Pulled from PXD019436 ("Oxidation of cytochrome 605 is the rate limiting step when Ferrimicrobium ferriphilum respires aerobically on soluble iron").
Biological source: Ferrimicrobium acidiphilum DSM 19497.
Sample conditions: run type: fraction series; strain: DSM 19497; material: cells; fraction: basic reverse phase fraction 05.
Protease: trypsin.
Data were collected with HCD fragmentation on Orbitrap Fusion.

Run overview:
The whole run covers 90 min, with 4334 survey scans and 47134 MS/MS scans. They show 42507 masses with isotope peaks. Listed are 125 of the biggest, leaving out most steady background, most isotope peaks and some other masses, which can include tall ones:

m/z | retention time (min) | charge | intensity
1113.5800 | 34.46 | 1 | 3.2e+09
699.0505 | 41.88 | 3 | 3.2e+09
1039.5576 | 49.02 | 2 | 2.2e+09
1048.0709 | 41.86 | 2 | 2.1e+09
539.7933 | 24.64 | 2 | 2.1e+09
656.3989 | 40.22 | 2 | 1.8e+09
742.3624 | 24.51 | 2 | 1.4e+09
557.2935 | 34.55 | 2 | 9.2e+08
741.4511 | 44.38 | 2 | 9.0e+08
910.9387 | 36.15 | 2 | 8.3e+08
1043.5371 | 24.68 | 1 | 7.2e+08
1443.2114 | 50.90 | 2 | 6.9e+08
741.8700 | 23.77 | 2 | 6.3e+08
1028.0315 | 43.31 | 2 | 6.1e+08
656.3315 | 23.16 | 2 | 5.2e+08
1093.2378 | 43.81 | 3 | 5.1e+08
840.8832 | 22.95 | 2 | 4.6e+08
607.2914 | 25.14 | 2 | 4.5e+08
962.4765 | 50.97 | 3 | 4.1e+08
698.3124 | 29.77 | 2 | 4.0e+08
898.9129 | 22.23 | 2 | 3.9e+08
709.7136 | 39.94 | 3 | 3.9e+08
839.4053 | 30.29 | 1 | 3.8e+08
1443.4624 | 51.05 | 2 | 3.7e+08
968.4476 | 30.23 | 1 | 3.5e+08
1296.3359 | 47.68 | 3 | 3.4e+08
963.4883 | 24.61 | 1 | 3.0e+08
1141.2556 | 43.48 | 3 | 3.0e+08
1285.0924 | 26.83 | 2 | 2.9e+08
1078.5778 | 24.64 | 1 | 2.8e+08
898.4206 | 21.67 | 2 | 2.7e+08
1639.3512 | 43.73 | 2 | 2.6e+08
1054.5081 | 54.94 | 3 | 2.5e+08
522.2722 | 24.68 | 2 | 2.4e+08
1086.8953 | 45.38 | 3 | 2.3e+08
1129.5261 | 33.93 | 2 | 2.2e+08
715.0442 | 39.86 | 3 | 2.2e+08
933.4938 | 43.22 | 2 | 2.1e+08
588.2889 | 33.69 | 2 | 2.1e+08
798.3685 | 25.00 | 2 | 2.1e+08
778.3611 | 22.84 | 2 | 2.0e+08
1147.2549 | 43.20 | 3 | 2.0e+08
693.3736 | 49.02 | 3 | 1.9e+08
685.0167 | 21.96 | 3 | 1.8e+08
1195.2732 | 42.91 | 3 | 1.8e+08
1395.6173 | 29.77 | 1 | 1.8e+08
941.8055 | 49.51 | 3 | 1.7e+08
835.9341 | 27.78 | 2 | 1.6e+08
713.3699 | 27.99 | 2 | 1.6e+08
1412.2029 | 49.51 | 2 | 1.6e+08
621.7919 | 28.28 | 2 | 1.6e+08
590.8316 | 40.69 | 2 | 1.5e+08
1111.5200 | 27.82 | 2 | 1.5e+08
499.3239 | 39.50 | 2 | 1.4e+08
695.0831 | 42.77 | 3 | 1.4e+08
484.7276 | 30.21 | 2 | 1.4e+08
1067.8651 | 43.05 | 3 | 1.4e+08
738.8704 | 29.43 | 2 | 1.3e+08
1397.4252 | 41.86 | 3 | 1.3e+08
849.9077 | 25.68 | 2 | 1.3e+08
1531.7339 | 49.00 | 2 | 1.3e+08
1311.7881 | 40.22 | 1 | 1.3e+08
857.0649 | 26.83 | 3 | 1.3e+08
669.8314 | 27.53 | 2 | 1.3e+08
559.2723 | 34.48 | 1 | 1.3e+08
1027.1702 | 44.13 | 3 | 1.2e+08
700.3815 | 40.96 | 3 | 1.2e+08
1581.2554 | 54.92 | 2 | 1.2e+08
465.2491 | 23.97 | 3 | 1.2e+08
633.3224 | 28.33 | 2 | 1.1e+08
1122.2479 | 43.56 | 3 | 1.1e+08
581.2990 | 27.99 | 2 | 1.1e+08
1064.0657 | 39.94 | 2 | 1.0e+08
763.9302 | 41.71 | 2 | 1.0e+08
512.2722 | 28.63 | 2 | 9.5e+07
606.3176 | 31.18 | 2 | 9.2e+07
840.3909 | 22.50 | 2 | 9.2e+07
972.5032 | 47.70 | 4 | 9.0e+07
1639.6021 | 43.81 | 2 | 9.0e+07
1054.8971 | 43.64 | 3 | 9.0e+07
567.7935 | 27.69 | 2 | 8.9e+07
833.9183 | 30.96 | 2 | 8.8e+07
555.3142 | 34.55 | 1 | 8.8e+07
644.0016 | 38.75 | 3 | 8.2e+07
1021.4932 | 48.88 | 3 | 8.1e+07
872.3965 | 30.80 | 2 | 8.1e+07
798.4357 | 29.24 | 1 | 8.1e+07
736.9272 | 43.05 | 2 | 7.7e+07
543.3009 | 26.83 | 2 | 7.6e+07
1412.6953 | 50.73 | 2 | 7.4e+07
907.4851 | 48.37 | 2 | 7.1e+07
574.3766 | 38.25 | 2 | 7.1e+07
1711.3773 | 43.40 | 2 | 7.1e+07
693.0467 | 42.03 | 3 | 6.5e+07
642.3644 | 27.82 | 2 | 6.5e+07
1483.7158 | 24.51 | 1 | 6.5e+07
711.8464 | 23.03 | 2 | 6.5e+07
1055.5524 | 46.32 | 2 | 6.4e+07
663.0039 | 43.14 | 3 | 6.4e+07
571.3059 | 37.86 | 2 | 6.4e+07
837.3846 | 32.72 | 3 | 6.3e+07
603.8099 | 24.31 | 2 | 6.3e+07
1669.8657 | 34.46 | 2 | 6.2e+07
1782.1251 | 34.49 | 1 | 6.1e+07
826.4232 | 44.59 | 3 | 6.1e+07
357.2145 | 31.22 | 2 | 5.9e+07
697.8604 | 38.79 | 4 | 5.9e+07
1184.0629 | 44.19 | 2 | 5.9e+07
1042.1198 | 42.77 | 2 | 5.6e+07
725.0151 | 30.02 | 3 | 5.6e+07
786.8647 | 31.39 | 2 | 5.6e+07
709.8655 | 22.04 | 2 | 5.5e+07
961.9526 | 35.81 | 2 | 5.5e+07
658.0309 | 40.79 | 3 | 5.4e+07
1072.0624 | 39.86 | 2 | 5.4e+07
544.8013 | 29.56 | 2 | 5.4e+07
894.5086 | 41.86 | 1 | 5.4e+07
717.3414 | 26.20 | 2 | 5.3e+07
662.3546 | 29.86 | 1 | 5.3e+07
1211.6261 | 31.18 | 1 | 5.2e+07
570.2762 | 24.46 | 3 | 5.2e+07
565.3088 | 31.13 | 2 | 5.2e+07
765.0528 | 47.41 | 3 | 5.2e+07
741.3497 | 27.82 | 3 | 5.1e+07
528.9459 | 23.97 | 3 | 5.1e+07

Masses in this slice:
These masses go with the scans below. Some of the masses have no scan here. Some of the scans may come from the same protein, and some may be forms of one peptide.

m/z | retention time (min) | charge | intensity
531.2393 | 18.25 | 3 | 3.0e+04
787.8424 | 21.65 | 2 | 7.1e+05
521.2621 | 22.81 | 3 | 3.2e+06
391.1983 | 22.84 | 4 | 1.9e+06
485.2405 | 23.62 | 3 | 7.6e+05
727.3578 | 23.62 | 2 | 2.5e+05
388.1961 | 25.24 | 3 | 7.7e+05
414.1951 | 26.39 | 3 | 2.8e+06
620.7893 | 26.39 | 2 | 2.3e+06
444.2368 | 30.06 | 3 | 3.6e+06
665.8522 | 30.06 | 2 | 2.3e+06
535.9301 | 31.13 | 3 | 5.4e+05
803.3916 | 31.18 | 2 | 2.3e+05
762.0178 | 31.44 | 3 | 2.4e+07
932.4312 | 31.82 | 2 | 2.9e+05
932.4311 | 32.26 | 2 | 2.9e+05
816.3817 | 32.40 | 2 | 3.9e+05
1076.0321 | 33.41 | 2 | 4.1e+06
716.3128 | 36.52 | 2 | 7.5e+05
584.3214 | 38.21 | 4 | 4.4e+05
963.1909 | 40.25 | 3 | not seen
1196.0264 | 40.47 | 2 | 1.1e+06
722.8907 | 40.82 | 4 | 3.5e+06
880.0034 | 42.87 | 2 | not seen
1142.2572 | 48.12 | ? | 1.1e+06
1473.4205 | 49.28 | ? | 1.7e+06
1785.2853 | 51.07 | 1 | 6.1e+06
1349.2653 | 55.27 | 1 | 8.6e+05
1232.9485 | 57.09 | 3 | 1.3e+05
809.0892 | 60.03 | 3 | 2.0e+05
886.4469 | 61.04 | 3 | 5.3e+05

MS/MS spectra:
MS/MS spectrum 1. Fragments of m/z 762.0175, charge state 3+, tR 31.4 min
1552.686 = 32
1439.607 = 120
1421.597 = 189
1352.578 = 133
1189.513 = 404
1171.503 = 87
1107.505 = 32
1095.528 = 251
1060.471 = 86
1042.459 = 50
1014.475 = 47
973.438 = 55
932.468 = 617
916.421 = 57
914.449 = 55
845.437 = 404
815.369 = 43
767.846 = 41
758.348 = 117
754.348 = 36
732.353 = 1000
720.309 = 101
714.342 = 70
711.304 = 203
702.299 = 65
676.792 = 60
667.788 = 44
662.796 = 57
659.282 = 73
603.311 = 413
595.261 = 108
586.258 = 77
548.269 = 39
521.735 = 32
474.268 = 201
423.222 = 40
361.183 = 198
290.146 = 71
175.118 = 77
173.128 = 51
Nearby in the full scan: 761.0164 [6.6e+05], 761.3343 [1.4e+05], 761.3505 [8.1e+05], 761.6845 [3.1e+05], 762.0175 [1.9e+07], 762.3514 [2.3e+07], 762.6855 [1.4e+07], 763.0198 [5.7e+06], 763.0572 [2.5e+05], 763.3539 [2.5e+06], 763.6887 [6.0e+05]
Top hit: AGETYHVGTGSEYSIEEIADR
Probability correct: 99%
From: dTDP-glucose 4,6-dehydratase (rffG1, A0A0D8FY04)
Fragment matches: {"175.118": "y1", "290.146": "y2", "361.183": "y3", "423.222": "y7++", "474.268": "y4", "521.735": "b11-H2O++", "548.269": "y9++", "586.258": "b12-H2O++", "595.261": "b12++", "603.311": "y5", "659.282": "b6", "667.788": "b13-H2O++", "676.792": "b13++", "711.304": "b14-H2O++", "714.342": "y6-H2O", "720.309": "b14++", "732.353": "y6", "758.348": "b7", "767.846": "b15-H2O++", "815.369": "b8", "845.437": "y7", "916.421": "b9", "932.468": "y8", "973.438": "b10", "1042.459": "b11-H2O", "1060.471": "b11", "1095.528": "y9", "1171.503": "b12-H2O", "1189.513": "b12", "1352.578": "b13", "1421.597": "b14-H2O", "1439.607": "b14", "1552.686": "b15"}

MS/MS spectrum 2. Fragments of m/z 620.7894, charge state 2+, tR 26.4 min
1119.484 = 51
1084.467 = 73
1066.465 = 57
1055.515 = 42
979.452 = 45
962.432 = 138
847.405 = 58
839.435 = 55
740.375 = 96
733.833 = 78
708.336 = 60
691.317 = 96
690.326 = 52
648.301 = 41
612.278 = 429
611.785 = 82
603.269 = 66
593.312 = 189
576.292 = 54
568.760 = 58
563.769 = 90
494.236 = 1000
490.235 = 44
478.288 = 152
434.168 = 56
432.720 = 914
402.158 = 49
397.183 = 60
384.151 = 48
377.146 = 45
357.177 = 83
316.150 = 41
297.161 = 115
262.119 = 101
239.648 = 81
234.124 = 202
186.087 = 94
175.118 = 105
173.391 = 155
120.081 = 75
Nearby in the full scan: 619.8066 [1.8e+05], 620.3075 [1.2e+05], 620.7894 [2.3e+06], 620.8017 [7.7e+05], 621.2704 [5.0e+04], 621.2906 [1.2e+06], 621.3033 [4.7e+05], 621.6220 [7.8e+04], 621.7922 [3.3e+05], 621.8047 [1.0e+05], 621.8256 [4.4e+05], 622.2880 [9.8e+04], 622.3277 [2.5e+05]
Top hit: NFDGVDDFRR
Probability correct: 99%
From: Transcriptional repressor NrdR (nrdR, A0A0D8FWR1)
Fragment matches: {"120.081": "Imm-F", "175.118": "y1", "234.124": "a2", "262.119": "b2", "377.146": "b3", "432.720": "y7++", "434.168": "b4", "478.288": "y3", "490.235": "y8++", "563.769": "y9++", "576.292": "y4-NH3", "593.312": "y4", "611.785": "p-H2O++", "612.278": "p-NH3++", "690.326": "y5-H2O", "691.317": "y5-NH3", "708.336": "y5", "847.405": "y7-NH3", "962.432": "y8-NH3", "979.452": "y8", "1066.465": "b9"}

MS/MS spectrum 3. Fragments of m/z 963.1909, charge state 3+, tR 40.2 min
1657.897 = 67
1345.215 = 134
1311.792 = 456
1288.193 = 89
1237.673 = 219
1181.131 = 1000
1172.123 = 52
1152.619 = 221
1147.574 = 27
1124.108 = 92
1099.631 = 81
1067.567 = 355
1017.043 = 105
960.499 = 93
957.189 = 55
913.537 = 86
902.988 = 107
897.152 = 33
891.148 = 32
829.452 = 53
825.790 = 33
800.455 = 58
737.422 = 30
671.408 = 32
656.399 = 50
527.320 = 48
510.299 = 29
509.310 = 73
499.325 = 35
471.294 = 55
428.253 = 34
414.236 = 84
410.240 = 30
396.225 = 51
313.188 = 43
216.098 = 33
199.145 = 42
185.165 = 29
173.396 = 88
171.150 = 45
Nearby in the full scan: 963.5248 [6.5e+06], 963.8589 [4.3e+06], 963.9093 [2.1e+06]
Top hit: VVNTLGGITIDFPTALKDHYSGLNITK
Probability correct: 90%
From: Putative transcriptional regulator YvhJ (yvhJ, A0A0D8FXJ1)
Fragment matches: {"171.150": "a2", "199.145": "b2", "216.098": "internal NT", "313.188": "b3", "396.225": "b4-H2O", "414.236": "b4", "428.253": "internal VNTL", "499.325": "a5", "509.310": "b5-H2O", "510.299": "b5-NH3", "527.320": "b5", "737.422": "b8-NH3", "829.452": "y15++", "897.152": "y25+++", "902.988": "y16++", "957.189": "p-H2O+++", "960.499": "y17++", "1017.043": "y18++", "1067.567": "y19++", "1124.108": "y20++", "1147.574": "y10", "1152.619": "y21++", "1172.123": "y22-H2O++", "1181.131": "y22++", "1237.673": "y23++", "1288.193": "y24++", "1345.215": "y25++", "1657.897": "y15"}

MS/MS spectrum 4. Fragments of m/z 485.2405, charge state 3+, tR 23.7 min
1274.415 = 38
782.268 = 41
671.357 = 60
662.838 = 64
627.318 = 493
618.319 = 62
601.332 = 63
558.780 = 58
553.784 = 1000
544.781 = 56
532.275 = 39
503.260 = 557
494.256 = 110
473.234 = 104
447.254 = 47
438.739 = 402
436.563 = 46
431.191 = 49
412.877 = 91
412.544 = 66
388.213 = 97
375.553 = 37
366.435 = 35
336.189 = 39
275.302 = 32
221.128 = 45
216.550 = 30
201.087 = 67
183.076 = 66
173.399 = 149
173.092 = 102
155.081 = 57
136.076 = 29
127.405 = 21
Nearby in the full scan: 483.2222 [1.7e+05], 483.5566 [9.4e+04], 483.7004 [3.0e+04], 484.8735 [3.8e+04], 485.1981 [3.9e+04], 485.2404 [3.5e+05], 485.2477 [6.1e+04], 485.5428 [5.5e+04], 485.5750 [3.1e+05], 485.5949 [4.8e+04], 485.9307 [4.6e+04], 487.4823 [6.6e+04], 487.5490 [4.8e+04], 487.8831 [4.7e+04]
Top hit: EAFTETSPYRPR
Probability correct: 99%
From: dTDP-glucose 4,6-dehydratase (rffG1, A0A0D8FY04)
Fragment matches: {"136.076": "Imm-Y", "173.092": "a2", "183.076": "b2-H2O", "201.087": "b2", "336.189": "y5-NH3++", "388.213": "y6++", "431.191": "b4-H2O", "438.739": "y7++", "494.256": "y8-H2O++", "503.260": "y8++", "544.781": "y9-H2O++", "553.784": "y9++", "627.318": "y10++", "662.838": "y11++", "671.357": "y5-NH3"}

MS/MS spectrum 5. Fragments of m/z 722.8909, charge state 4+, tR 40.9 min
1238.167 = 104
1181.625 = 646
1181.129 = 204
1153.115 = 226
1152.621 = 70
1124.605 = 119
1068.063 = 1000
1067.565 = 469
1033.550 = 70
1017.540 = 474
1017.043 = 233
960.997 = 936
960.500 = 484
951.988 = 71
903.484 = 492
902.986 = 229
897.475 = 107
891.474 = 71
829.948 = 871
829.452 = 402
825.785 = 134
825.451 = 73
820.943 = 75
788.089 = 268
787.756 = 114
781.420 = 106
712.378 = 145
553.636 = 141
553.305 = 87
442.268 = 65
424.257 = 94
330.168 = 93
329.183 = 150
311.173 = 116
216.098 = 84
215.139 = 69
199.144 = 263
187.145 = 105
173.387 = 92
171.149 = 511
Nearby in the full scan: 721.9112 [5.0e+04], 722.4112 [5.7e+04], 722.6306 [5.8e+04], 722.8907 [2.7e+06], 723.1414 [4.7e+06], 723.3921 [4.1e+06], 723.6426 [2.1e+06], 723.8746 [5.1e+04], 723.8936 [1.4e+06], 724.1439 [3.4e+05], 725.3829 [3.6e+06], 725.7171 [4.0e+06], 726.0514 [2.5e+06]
Compared with scan 3, the neutral mass is about 0.98 Da heavier. Shared peaks include scan 3's b2. Shifted by that mass, divided by the ion's charge: that scan's y15++ to 829.948, y16++ to 903.484, y17++ to 960.997, y18++ to 1017.540, y19++ to 1068.063.
Top hit: VVNTLGGITIDFPTALKDHYSGLN(deam)ITK
Probability correct: 55%
Lower-ranked matches: something unlisted 45%
From: Putative transcriptional regulator YvhJ (yvhJ, A0A0D8FXJ1), if the peptide is right
Fragment matches: {"171.149": "a2", "187.145": "internal TL-CO", "199.144": "b2", "215.139": "internal TL", "216.098": "internal NT", "311.173": "internal NTL-H2O", "329.183": "internal NTL", "330.168": "internal TID", "553.636": "y15+++", "712.378": "y19+++", "781.420": "y14++", "788.089": "y22+++", "820.943": "y15-H2O++", "825.785": "y23+++", "829.948": "y15++", "897.475": "y25+++", "903.484": "y16++", "951.988": "y17-H2O++", "960.997": "y17++", "1017.540": "y18++", "1033.550": "y9", "1068.063": "y19++", "1124.605": "y20++", "1153.115": "y21++", "1181.625": "y22++", "1238.167": "y23++"}

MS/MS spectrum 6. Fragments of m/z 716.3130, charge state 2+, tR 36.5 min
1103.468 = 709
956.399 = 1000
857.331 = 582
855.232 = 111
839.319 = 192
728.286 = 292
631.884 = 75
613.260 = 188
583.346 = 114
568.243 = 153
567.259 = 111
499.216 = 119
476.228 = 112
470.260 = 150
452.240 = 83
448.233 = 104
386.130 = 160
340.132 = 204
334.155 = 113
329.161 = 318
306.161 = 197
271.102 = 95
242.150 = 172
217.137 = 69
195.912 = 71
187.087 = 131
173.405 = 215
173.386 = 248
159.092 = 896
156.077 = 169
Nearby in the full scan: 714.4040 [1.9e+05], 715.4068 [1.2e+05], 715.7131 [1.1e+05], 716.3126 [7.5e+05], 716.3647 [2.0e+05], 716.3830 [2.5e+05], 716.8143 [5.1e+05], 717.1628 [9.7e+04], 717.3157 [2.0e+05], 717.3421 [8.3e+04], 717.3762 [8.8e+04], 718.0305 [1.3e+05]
Top hit: AAWFVEDNLDDH
Probability correct: 99%
From: N(4)-(Beta-N-acetylglucosaminyl)-L-asparaginase (FEAC_28500, A0A0D8FQ55)
Fragment matches: {"156.077": "y1", "159.092": "Imm-W", "271.102": "y2", "306.161": "internal WF-CO", "329.161": "b3", "334.155": "internal WF", "386.130": "y3", "448.233": "a4", "476.228": "b4", "499.216": "y4", "613.260": "y5", "728.286": "y6", "839.319": "y7-H2O", "857.331": "y7", "956.399": "y8", "1103.468": "y9"}

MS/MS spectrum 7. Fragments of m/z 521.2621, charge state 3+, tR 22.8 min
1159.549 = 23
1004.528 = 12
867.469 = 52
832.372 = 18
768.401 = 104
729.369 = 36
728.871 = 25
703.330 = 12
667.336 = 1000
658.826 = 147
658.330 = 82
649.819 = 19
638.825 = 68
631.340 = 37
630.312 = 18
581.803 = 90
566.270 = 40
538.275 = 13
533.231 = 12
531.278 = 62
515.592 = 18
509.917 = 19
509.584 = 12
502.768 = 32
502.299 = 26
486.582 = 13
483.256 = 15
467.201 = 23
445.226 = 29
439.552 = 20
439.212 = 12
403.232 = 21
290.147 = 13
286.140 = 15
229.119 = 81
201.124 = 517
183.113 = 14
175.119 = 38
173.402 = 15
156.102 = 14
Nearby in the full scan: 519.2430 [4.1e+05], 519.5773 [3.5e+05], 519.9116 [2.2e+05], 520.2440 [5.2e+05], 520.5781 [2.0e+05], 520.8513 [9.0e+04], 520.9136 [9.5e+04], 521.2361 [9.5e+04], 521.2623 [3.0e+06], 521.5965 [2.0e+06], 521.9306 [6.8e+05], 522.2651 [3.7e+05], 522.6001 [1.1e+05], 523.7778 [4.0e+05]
Top hit: DIGNTGHVHEVLDR
Probability correct: 99%
From: dTDP-glucose 4,6-dehydratase (rffG1, A0A0D8FY04)
Fragment matches: {"175.119": "y1", "201.124": "a2", "229.119": "b2", "286.140": "b3", "290.147": "y2", "403.232": "y3", "445.226": "y12+++", "502.299": "y4", "502.768": "y8++", "515.592": "p-NH3+++", "531.278": "y9++", "581.803": "y10++", "630.312": "y11-NH3++", "631.340": "y5", "638.825": "y11++", "658.330": "y12-H2O++", "658.826": "y12-NH3++", "667.336": "y12++", "768.401": "y6", "867.469": "y7", "1004.528": "y8", "1159.549": "b11"}

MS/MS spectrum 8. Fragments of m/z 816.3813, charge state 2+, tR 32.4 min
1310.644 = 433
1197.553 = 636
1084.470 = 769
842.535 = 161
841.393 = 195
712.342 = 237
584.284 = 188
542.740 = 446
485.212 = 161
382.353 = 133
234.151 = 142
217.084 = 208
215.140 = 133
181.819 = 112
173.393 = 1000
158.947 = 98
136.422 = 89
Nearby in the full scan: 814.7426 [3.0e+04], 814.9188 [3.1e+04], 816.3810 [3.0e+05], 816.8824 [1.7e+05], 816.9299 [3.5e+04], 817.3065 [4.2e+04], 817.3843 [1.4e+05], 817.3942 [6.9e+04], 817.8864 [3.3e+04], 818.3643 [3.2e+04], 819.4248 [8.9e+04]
Top hit: FAHEVGAEGADLLTDS
Probability correct: 90%
From: N(4)-(Beta-N-acetylglucosaminyl)-L-asparaginase (FEAC_28500, A0A0D8FQ55)
Fragment matches: {"215.140": "internal LT", "217.084": "internal TD", "485.212": "b4", "542.740": "b11++", "584.284": "b5", "712.342": "b7", "841.393": "b8", "1084.470": "b11", "1197.553": "b12", "1310.644": "b13"}

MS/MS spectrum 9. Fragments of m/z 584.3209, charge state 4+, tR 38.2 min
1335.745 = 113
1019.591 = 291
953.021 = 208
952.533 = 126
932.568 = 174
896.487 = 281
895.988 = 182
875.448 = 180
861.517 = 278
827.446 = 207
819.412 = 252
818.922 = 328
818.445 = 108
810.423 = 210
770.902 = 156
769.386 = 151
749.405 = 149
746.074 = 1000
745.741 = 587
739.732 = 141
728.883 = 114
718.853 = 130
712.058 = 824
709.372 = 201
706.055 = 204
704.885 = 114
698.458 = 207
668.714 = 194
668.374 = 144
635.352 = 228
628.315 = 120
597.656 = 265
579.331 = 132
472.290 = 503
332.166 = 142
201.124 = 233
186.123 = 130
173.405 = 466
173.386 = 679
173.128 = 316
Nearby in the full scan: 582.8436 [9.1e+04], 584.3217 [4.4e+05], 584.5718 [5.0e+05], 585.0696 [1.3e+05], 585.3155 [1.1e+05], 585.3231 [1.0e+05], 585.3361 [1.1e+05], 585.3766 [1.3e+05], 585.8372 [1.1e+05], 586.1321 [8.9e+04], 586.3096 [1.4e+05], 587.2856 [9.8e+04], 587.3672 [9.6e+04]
Top hit: VTMVLHLDPATHSAYLLSLPR
Probability correct: 99%
From: Putative transcriptional regulator YvhJ (yvhJ, A0A0D8FXJ1)
Fragment matches: {"173.128": "a2", "201.124": "b2", "332.166": "b3", "472.290": "y4", "597.656": "y16+++", "635.352": "y17+++", "668.374": "y18+++", "668.714": "y18+++ iso1", "698.458": "y6", "704.885": "y13-NH3++", "712.058": "y19+++", "745.741": "y20+++", "746.074": "y20+++ iso1", "770.902": "y14++", "818.445": "y15-H2O++", "818.922": "b15++", "827.446": "y15++", "861.517": "y7", "875.448": "b16++", "895.988": "y16++", "896.487": "y16++ iso1", "932.568": "y8", "952.533": "y17++", "1019.591": "y9"}

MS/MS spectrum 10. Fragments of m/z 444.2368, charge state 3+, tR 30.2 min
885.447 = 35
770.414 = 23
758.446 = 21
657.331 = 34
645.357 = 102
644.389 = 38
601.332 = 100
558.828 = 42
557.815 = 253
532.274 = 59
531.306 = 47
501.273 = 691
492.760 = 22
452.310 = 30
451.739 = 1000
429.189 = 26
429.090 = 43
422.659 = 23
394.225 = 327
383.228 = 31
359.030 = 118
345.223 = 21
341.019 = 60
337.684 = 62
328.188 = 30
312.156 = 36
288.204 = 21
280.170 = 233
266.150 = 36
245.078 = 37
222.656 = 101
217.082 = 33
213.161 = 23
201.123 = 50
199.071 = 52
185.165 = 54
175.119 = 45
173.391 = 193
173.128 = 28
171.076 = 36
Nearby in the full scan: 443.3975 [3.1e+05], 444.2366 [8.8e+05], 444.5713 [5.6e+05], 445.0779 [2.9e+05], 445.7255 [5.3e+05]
Top hit: ESLVDLDDRIR
Probability correct: 99%
From: dTDP-glucose 4,6-dehydratase (rffG1, A0A0D8FY04)
Fragment matches: {"173.128": "internal SL-CO", "175.119": "y1", "185.165": "internal LV-CO", "199.071": "b2-H2O", "201.123": "internal SL", "213.161": "internal LV", "217.082": "b2", "222.656": "y3++", "280.170": "y4++", "288.204": "y2", "312.156": "b3-H2O", "328.188": "internal LVD", "337.684": "y5++", "394.225": "y6++", "451.739": "y7++", "492.760": "y8-NH3++", "501.273": "y8++", "557.815": "y9++", "601.332": "y10++", "657.331": "y5-NH3", "770.414": "y6-NH3", "885.447": "y7-NH3"}

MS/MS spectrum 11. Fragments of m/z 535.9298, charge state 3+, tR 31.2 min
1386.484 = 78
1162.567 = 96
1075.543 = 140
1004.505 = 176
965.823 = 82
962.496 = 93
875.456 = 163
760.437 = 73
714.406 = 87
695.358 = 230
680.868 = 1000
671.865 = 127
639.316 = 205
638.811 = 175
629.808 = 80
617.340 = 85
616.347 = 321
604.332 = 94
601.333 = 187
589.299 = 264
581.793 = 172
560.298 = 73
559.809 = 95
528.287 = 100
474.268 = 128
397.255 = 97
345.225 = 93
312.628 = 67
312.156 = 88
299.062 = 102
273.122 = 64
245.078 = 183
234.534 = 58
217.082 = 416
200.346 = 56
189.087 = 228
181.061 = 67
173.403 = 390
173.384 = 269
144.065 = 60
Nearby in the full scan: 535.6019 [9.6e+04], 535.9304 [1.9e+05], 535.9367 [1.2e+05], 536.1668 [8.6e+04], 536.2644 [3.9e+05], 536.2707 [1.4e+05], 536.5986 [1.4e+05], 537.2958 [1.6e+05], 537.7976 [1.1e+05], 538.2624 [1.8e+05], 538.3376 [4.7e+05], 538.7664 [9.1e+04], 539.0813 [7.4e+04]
Top hit: DTLNSAEDSYLHLK
Probability correct: 99%
From: Putative transcriptional regulator YvhJ (yvhJ, A0A0D8FXJ1)
Fragment matches: {"189.087": "a2", "217.082": "b2", "312.156": "b3-H2O", "397.255": "y3", "581.793": "y10++", "629.808": "y11-H2O++", "638.811": "y11++", "639.316": "y11++ iso1", "695.358": "y12++", "760.437": "y6", "875.456": "y7", "1004.505": "y8", "1075.543": "y9", "1162.567": "y10"}

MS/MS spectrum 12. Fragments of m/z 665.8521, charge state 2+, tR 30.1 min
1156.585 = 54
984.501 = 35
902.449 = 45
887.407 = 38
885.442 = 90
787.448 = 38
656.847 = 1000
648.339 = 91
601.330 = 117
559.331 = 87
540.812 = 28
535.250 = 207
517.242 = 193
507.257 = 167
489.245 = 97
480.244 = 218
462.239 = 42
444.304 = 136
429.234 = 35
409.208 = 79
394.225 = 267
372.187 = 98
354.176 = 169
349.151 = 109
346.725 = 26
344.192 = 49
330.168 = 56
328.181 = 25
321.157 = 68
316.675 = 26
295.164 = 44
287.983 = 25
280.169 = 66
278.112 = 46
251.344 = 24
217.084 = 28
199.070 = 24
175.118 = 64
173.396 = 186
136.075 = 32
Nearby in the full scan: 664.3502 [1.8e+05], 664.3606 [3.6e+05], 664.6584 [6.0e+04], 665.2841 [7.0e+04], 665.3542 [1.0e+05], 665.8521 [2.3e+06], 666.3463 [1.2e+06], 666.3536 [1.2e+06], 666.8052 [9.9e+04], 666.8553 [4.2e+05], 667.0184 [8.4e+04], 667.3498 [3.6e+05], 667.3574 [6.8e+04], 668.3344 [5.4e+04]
The same neutral mass as scan 10, at another charge and at about the same time. The peaks in common include scan 10's b2, y1, y6++ and y10++.
Top hit: ESLVDLDDRIR
Probability correct: 99%
From: dTDP-glucose 4,6-dehydratase (rffG1, A0A0D8FY04)
Fragment matches: {"175.118": "y1", "199.070": "b2-H2O", "217.084": "b2", "330.168": "b3", "394.225": "y6++", "429.234": "b4", "444.304": "y3", "559.331": "y4", "601.330": "y10++", "656.847": "p-H2O++", "787.448": "y6", "885.442": "y7-NH3", "887.407": "b8", "1156.585": "b10"}

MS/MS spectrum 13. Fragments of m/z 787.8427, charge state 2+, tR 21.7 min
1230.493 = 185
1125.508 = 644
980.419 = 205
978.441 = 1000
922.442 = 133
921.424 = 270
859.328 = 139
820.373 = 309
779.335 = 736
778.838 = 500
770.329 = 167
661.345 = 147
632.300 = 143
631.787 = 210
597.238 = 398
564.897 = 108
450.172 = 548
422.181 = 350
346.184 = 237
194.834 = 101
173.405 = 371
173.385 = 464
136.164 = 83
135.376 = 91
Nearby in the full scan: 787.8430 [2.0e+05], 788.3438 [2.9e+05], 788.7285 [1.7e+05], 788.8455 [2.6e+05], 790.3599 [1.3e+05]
Top hit: (pyro)-QNSHFGTC(cam)SQVGGGR
Probability correct: 90%
From: Putative transcriptional regulator YvhJ (yvhJ, A0A0D8FXJ1)
Fragment matches: {"346.184": "y4", "422.181": "a4", "450.172": "b4", "597.238": "b5", "631.787": "y12++", "778.838": "p-H2O++", "779.335": "p-NH3++", "820.373": "y8", "921.424": "y9", "978.441": "y10", "1125.508": "y11"}

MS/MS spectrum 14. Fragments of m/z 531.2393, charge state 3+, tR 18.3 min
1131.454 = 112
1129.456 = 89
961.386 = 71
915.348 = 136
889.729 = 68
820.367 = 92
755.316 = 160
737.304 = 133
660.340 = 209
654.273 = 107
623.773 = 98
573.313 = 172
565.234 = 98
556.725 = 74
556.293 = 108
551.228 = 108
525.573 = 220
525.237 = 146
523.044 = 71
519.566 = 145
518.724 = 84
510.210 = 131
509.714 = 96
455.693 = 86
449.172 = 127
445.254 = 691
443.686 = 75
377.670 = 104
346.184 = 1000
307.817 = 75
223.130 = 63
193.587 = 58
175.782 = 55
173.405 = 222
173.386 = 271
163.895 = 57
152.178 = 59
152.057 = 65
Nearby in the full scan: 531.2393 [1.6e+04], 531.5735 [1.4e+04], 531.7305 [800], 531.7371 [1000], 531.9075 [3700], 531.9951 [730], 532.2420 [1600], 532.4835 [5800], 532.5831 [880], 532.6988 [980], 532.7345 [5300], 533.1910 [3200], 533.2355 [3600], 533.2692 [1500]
Top hit: QNSHFGTC(cam)SQVGGGR
Probability correct: 90%
From: Putative transcriptional regulator YvhJ (yvhJ, A0A0D8FXJ1)
Fragment matches: {"223.130": "y5++", "346.184": "y4", "377.670": "b7-H2O++", "445.254": "y5", "510.210": "b9++", "525.237": "p-H2O+++", "525.573": "p-NH3+++", "556.293": "y6-NH3", "565.234": "b10-H2O++", "573.313": "y6", "623.773": "b11++", "654.273": "b6-NH3", "660.340": "y7", "755.316": "b7-NH3", "820.367": "y8", "915.348": "b8-NH3", "1129.456": "b10-H2O"}

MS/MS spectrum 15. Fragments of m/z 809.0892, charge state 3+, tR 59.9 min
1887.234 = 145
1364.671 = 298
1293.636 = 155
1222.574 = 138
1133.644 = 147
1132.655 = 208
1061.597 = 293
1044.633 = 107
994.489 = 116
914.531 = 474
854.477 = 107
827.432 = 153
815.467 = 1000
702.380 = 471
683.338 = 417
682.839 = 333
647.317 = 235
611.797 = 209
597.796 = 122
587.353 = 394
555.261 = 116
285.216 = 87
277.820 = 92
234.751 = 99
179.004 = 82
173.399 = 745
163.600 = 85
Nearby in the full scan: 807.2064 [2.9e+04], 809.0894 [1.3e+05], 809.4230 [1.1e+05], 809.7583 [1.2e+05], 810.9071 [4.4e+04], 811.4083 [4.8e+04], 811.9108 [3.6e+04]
Top hit: no peptide assigned

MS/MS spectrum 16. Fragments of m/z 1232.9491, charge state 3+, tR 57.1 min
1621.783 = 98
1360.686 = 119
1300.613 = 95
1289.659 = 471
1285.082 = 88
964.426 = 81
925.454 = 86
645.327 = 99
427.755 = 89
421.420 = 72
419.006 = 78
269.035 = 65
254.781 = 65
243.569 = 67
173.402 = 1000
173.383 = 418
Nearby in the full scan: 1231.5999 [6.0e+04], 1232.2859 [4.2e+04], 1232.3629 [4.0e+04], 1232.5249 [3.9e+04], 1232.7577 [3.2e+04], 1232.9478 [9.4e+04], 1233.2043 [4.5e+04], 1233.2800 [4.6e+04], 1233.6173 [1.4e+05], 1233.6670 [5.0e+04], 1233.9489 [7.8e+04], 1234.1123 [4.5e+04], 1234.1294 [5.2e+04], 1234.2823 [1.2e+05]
Top hit: QFVDVC(cam)GLSLSEQMVGVIISSSAPSATQAMIDLSR
Probability correct: 60%
Lower-ranked matches: something unlisted 40%
From: Type III pantothenate kinase (coaX, A0A0D8FUN5), if the peptide is right
Fragment matches: {"645.327": "y12++", "1289.659": "y12", "1360.686": "y13", "1621.783": "y16"}

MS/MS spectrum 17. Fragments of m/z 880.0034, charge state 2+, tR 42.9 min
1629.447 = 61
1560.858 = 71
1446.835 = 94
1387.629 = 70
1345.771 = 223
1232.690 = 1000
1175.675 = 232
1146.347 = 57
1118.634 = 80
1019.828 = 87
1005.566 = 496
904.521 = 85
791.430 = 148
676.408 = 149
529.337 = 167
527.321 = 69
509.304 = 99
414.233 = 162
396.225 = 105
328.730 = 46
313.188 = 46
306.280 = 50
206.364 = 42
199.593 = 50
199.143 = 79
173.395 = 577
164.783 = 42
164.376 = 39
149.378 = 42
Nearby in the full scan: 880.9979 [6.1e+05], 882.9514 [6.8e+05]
Relative to scan 3, this peptide measures about 1128.56 Da lighter. Shared peaks include scan 3's b2, b3, b4 and b5. Moved by the same mass: scan 3's y15 to 529.337 (y5 here).
Top hit: VVNTLGGITIDFPTALK
Probability correct: 99%
From: Putative transcriptional regulator YvhJ (yvhJ, A0A0D8FXJ1)
Fragment matches: {"199.143": "b2", "313.188": "b3", "396.225": "b4-H2O", "414.233": "b4", "509.304": "b5-H2O", "527.321": "b5", "529.337": "y5", "676.408": "y6", "791.430": "y7", "904.521": "y8", "1005.566": "y9", "1118.634": "y10", "1175.675": "y11", "1232.690": "y12", "1345.771": "y13", "1446.835": "y14", "1560.858": "y15"}

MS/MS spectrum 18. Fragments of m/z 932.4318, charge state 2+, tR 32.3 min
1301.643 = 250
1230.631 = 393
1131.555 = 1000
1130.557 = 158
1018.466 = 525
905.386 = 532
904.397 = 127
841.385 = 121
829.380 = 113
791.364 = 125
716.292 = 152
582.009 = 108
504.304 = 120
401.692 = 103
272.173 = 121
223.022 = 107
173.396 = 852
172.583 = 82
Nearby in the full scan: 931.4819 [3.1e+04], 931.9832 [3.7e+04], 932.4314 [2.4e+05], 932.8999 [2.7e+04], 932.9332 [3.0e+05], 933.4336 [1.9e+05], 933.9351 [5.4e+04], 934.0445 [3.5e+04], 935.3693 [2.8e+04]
Top hit: FDDNAAVLINDQM(ox)Q(deam)PR
Probability correct: 40%
Lower-ranked matches: FDDNAAVLINDQ(deam)M(ox)QPR 30%; FDDNAAVLIN(deam)DQM(ox)QPR 15%
The peaks do not settle the modification site.
From: Large ribosomal subunit protein uL14 (rplN, A0A0D8FYR2)
Fragment matches (best match): {"272.173": "y2", "716.292": "b7-NH3", "829.380": "b8-NH3", "841.385": "y7-CH4SO", "905.386": "y7", "1018.466": "y8", "1131.555": "y9", "1230.631": "y10", "1301.643": "y11"}

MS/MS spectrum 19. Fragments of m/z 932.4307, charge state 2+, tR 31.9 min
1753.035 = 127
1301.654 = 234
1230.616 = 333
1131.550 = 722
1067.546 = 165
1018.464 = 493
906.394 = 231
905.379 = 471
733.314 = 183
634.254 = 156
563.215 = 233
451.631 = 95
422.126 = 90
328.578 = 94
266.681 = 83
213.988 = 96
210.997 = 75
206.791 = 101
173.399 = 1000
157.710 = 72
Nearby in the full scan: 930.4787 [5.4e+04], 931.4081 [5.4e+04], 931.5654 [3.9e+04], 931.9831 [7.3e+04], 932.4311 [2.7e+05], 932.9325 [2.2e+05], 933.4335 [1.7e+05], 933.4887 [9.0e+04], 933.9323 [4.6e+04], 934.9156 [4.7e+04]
Top hit: FDDNAAVLINDQ(deam)M(ox)QPR
Probability correct: 35%
Lower-ranked matches: FDDNAAVLINDQM(ox)Q(deam)PR 35%; FDDNAAVLIN(deam)DQM(ox)QPR 20%; something unlisted 10%
The peaks do not settle the modification site.
From: Large ribosomal subunit protein uL14 (rplN, A0A0D8FYR2)
Fragment matches (best match): {"563.215": "b5", "634.254": "b6", "733.314": "b7", "905.379": "y7", "1018.464": "y8", "1067.546": "y9-CH4SO", "1131.550": "y9", "1230.616": "y10", "1301.654": "y11"}

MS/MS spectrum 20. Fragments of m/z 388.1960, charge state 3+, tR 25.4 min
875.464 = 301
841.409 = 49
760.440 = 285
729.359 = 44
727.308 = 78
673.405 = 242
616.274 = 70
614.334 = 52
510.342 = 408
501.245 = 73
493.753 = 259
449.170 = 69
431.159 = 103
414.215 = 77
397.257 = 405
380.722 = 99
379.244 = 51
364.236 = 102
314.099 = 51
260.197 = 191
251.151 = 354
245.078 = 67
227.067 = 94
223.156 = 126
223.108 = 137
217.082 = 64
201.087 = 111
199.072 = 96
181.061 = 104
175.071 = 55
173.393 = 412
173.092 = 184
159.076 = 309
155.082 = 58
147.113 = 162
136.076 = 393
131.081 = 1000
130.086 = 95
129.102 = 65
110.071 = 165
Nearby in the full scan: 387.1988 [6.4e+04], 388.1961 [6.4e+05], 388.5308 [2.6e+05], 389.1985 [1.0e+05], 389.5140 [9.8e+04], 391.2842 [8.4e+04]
Compared with scan 11, this peptide measures about 443.20 Da lighter. The peaks in common include that scan's y3, y6 and y7.
Top hit: SAEDSYLHLK
Probability correct: 99%
From: Putative transcriptional regulator YvhJ (yvhJ, A0A0D8FXJ1)
Fragment matches: {"110.071": "Imm-H", "129.102": "y1-H2O", "130.086": "y1-NH3", "131.081": "a2", "136.076": "Imm-Y", "147.113": "y1", "159.076": "b2", "173.092": "internal AE-CO", "201.087": "internal AE", "217.082": "internal ED-CO", "223.156": "internal LH-CO", "227.067": "internal ED-H2O", "245.078": "internal ED", "251.151": "internal LH", "260.197": "y2", "364.236": "internal LHL", "379.244": "y3-H2O", "380.722": "y6++", "397.257": "y3", "414.215": "internal YLH", "493.753": "y8-H2O++", "501.245": "internal SYLH", "510.342": "y4", "673.405": "y5", "760.440": "y6", "875.464": "y7"}

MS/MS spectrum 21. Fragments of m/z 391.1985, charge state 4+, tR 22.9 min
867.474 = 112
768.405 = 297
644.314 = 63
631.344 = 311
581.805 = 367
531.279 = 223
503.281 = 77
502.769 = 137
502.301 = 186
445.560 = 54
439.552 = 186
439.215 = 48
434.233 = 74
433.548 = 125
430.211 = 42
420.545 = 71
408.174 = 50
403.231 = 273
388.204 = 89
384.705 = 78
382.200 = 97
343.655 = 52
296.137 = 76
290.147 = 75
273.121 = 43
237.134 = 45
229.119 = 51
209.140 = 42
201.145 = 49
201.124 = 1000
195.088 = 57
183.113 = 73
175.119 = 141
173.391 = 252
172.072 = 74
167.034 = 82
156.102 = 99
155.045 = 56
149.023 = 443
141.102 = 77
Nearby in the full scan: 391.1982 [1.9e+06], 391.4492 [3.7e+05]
Same neutral mass as scan 7, at another charge and at about the same time. Shared peaks include scan 7's y3, y4, y5, y6, y7, y8++, y9++ and y10++.
Top hit: DIGNTGHVHEVLDR
Probability correct: 99%
From: dTDP-glucose 4,6-dehydratase (rffG1, A0A0D8FY04)
Fragment matches: {"172.072": "internal GN", "175.119": "y1", "195.088": "internal GH", "201.124": "a2", "209.140": "internal HV-CO", "229.119": "b2", "237.134": "internal HV", "273.121": "y2-NH3", "290.147": "y2", "296.137": "internal TGH", "384.705": "y6++", "388.204": "y10+++", "403.231": "y3", "502.301": "y4", "502.769": "y8++", "531.279": "y9++", "581.805": "y10++", "631.344": "y5", "768.405": "y6", "867.474": "y7"}

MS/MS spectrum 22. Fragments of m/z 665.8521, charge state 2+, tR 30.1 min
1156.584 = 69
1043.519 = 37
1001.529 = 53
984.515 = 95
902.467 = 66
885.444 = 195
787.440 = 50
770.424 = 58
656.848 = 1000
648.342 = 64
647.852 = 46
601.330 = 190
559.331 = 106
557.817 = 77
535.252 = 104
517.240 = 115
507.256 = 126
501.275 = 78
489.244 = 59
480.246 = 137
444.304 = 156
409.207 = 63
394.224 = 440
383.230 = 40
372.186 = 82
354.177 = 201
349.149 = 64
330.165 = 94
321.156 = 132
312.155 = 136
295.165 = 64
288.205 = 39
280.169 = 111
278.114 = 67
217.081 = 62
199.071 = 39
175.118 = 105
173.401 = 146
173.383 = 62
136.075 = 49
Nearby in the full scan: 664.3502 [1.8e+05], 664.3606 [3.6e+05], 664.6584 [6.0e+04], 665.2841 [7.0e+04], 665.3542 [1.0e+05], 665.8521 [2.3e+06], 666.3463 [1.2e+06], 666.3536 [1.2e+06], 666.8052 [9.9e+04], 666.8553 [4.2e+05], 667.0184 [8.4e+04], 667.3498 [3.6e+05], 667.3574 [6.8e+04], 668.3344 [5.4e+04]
Same precursor as scan 12 and at about the same time. Recurring here: that scan's b3, b10, y1, y3, y4, y6, y6++ and y10++.
Top hit: ESLVDLDDRIR
Probability correct: 99%
From: dTDP-glucose 4,6-dehydratase (rffG1, A0A0D8FY04)
Fragment matches: {"175.118": "y1", "199.071": "b2-H2O", "217.081": "b2", "288.205": "y2", "312.155": "b3-H2O", "330.165": "b3", "394.224": "y6++", "444.304": "y3", "501.275": "y8++", "557.817": "y9++", "559.331": "y4", "601.330": "y10++", "656.848": "p-H2O++", "770.424": "y6-NH3", "787.440": "y6", "885.444": "y7-NH3", "902.467": "y7", "984.515": "y8-NH3", "1001.529": "y8", "1156.584": "b10"}

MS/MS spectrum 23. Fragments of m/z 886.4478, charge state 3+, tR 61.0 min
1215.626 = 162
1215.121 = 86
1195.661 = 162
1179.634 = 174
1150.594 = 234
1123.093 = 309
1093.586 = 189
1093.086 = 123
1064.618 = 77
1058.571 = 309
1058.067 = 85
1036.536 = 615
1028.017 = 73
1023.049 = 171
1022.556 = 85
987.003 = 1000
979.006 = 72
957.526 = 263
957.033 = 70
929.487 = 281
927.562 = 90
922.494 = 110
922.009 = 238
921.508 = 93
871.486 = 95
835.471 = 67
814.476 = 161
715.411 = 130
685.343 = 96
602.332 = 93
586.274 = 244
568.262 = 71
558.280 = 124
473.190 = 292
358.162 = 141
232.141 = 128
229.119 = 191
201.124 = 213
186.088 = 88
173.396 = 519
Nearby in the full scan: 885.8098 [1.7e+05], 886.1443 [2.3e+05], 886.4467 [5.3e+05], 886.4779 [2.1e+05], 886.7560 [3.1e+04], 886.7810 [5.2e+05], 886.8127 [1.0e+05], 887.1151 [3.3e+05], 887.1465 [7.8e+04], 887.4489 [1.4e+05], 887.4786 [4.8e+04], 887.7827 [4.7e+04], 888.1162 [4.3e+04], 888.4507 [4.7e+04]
Top hit: DLEDLVDSSNNFIMHIVILAADGR
Probability correct: 99%
From: N(4)-(Beta-N-acetylglucosaminyl)-L-asparaginase (FEAC_28500, A0A0D8FQ55)
Fragment matches: {"201.124": "a2", "229.119": "b2", "232.141": "y2", "358.162": "b3", "473.190": "b4", "558.280": "a5", "568.262": "b5-H2O", "586.274": "b5", "602.332": "y6", "685.343": "b6", "715.411": "y7", "814.476": "y8", "927.562": "y9", "929.487": "y17++", "987.003": "y18++", "1028.017": "y19-NH3++", "1036.536": "y19++", "1064.618": "y10", "1093.086": "y20++", "1093.586": "y20++ iso1", "1150.594": "y21++", "1195.661": "y11", "1215.121": "y22++", "1215.626": "y22++ iso1"}

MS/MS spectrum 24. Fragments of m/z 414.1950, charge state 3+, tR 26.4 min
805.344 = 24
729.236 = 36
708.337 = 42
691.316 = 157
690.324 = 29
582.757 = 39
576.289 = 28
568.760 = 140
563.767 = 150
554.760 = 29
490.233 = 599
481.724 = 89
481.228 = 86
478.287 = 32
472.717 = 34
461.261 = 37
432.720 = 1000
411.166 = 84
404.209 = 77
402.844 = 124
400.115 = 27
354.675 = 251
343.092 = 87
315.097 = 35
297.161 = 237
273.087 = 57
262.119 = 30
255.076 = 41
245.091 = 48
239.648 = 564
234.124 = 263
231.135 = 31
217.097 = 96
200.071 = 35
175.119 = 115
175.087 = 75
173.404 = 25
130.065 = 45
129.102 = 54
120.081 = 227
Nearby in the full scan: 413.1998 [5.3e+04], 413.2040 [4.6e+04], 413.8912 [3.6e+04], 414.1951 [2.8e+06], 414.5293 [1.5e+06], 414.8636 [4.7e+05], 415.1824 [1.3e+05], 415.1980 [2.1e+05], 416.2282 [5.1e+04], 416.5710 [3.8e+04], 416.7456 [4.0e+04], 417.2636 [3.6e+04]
Same neutral mass as scan 2, at another charge and at about the same time. Shared peaks include that scan's b2, y1, y3, y5, y7++, y8++ and y9++.
Top hit: NFDGVDDFRR
Probability correct: 99%
From: Transcriptional repressor NrdR (nrdR, A0A0D8FWR1)
Fragment matches: {"120.081": "Imm-F", "175.119": "y1", "231.135": "y3-NH3++", "234.124": "a2", "239.648": "y3++", "245.091": "b2-NH3", "262.119": "b2", "297.161": "y4++", "354.675": "y5++", "404.209": "y6++", "432.720": "y7++", "461.261": "y3-NH3", "478.287": "y3", "481.228": "y8-H2O++", "481.724": "y8-NH3++", "490.233": "y8++", "554.760": "y9-H2O++", "563.767": "y9++", "576.289": "y4-NH3", "691.316": "y5-NH3", "708.337": "y5"}

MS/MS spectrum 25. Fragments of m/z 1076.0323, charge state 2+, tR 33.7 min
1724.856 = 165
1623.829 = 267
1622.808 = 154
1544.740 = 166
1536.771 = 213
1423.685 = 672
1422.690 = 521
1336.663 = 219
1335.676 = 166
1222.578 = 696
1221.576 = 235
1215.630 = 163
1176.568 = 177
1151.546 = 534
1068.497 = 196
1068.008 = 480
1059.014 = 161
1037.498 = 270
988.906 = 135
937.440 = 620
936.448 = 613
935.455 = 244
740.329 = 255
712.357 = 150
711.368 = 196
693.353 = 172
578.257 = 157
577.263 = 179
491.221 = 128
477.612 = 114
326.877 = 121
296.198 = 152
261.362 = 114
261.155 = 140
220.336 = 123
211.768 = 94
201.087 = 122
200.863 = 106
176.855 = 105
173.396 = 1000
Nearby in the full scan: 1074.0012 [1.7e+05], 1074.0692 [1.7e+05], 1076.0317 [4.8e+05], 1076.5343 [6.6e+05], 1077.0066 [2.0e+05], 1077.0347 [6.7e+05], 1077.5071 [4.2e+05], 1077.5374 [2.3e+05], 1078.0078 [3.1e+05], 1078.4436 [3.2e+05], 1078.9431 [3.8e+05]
Top hit: unassigned

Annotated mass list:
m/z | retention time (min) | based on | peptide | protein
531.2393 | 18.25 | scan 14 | QNSHFGTC(cam)SQVGGGR | yvhJ
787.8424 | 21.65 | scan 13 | (pyro)-QNSHFGTC(cam)SQVGGGR | yvhJ
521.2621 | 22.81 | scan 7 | DIGNTGHVHEVLDR | rffG1
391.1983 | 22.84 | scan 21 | DIGNTGHVHEVLDR | rffG1
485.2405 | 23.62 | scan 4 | EAFTETSPYRPR | rffG1
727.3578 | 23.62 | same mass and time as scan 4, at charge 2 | EAFTETSPYRPR | rffG1
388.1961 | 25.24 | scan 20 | SAEDSYLHLK | yvhJ
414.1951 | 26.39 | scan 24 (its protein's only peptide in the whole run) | NFDGVDDFRR | nrdR (rests on one peptide)
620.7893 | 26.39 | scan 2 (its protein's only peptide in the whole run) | NFDGVDDFRR | nrdR (rests on one peptide)
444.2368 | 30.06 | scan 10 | ESLVDLDDRIR | rffG1
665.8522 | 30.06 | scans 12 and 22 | ESLVDLDDRIR | rffG1
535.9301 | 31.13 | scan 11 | DTLNSAEDSYLHLK | yvhJ
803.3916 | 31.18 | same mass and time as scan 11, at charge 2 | DTLNSAEDSYLHLK | yvhJ
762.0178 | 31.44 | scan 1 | AGETYHVGTGSEYSIEEIADR | rffG1
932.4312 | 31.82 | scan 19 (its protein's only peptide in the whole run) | FDDNAAVLINDQ(deam)M(ox)QPR (site uncertain) | rplN (rests on one peptide)
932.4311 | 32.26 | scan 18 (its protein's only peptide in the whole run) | FDDNAAVLINDQM(ox)Q(deam)PR (site uncertain) | rplN (rests on one peptide)
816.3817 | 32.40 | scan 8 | FAHEVGAEGADLLTDS | N(4)-(Beta-N-acetylglucosaminyl)-L-asparaginase (A0A0D8FQ55)
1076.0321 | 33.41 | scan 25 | not assigned | -
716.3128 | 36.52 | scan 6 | AAWFVEDNLDDH | N(4)-(Beta-N-acetylglucosaminyl)-L-asparaginase (A0A0D8FQ55)
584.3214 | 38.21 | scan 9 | VTMVLHLDPATHSAYLLSLPR | yvhJ
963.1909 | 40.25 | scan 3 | VVNTLGGITIDFPTALKDHYSGLNITK | yvhJ
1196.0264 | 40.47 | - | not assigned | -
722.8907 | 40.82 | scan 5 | VVNTLGGITIDFPTALKDHYSGLN(deam)ITK (uncertain) | yvhJ, if the peptide is right
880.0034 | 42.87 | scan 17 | VVNTLGGITIDFPTALK | yvhJ
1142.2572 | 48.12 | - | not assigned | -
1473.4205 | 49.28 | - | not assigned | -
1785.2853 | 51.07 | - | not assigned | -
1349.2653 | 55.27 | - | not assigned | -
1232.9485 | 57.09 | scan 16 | QFVDVC(cam)GLSLSEQMVGVIISSSAPSATQAMIDLSR (uncertain) | coaX, if the peptide is right
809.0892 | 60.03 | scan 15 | not assigned | -
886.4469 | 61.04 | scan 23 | DLEDLVDSSNNFIMHIVILAADGR | N(4)-(Beta-N-acetylglucosaminyl)-L-asparaginase (A0A0D8FQ55)

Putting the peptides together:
- Scans 1, 4, 7, 10, 12, 21 and 22: 4 peptides of dTDP-glucose 4,6-dehydratase (rffG1, A0A0D8FY04). These scans cover residues 42-52, 57-70, 137-148 and 236-256 of its 337 residues.
- Scans 3, 9, 11, 13, 14, 17 and 20: 6 peptides of Putative transcriptional regulator YvhJ (yvhJ, A0A0D8FXJ1). These scans cover residues 91-105, 108-128, 146-159 and 191-217 of its 530 residues. Scan 5 may belong here too.
- Scans 6, 8 and 23: 3 peptides of N(4)-(Beta-N-acetylglucosaminyl)-L-asparaginase (FEAC_28500, A0A0D8FQ55). These scans cover residues 31-42, 106-121 and 244-267 of its 301 residues.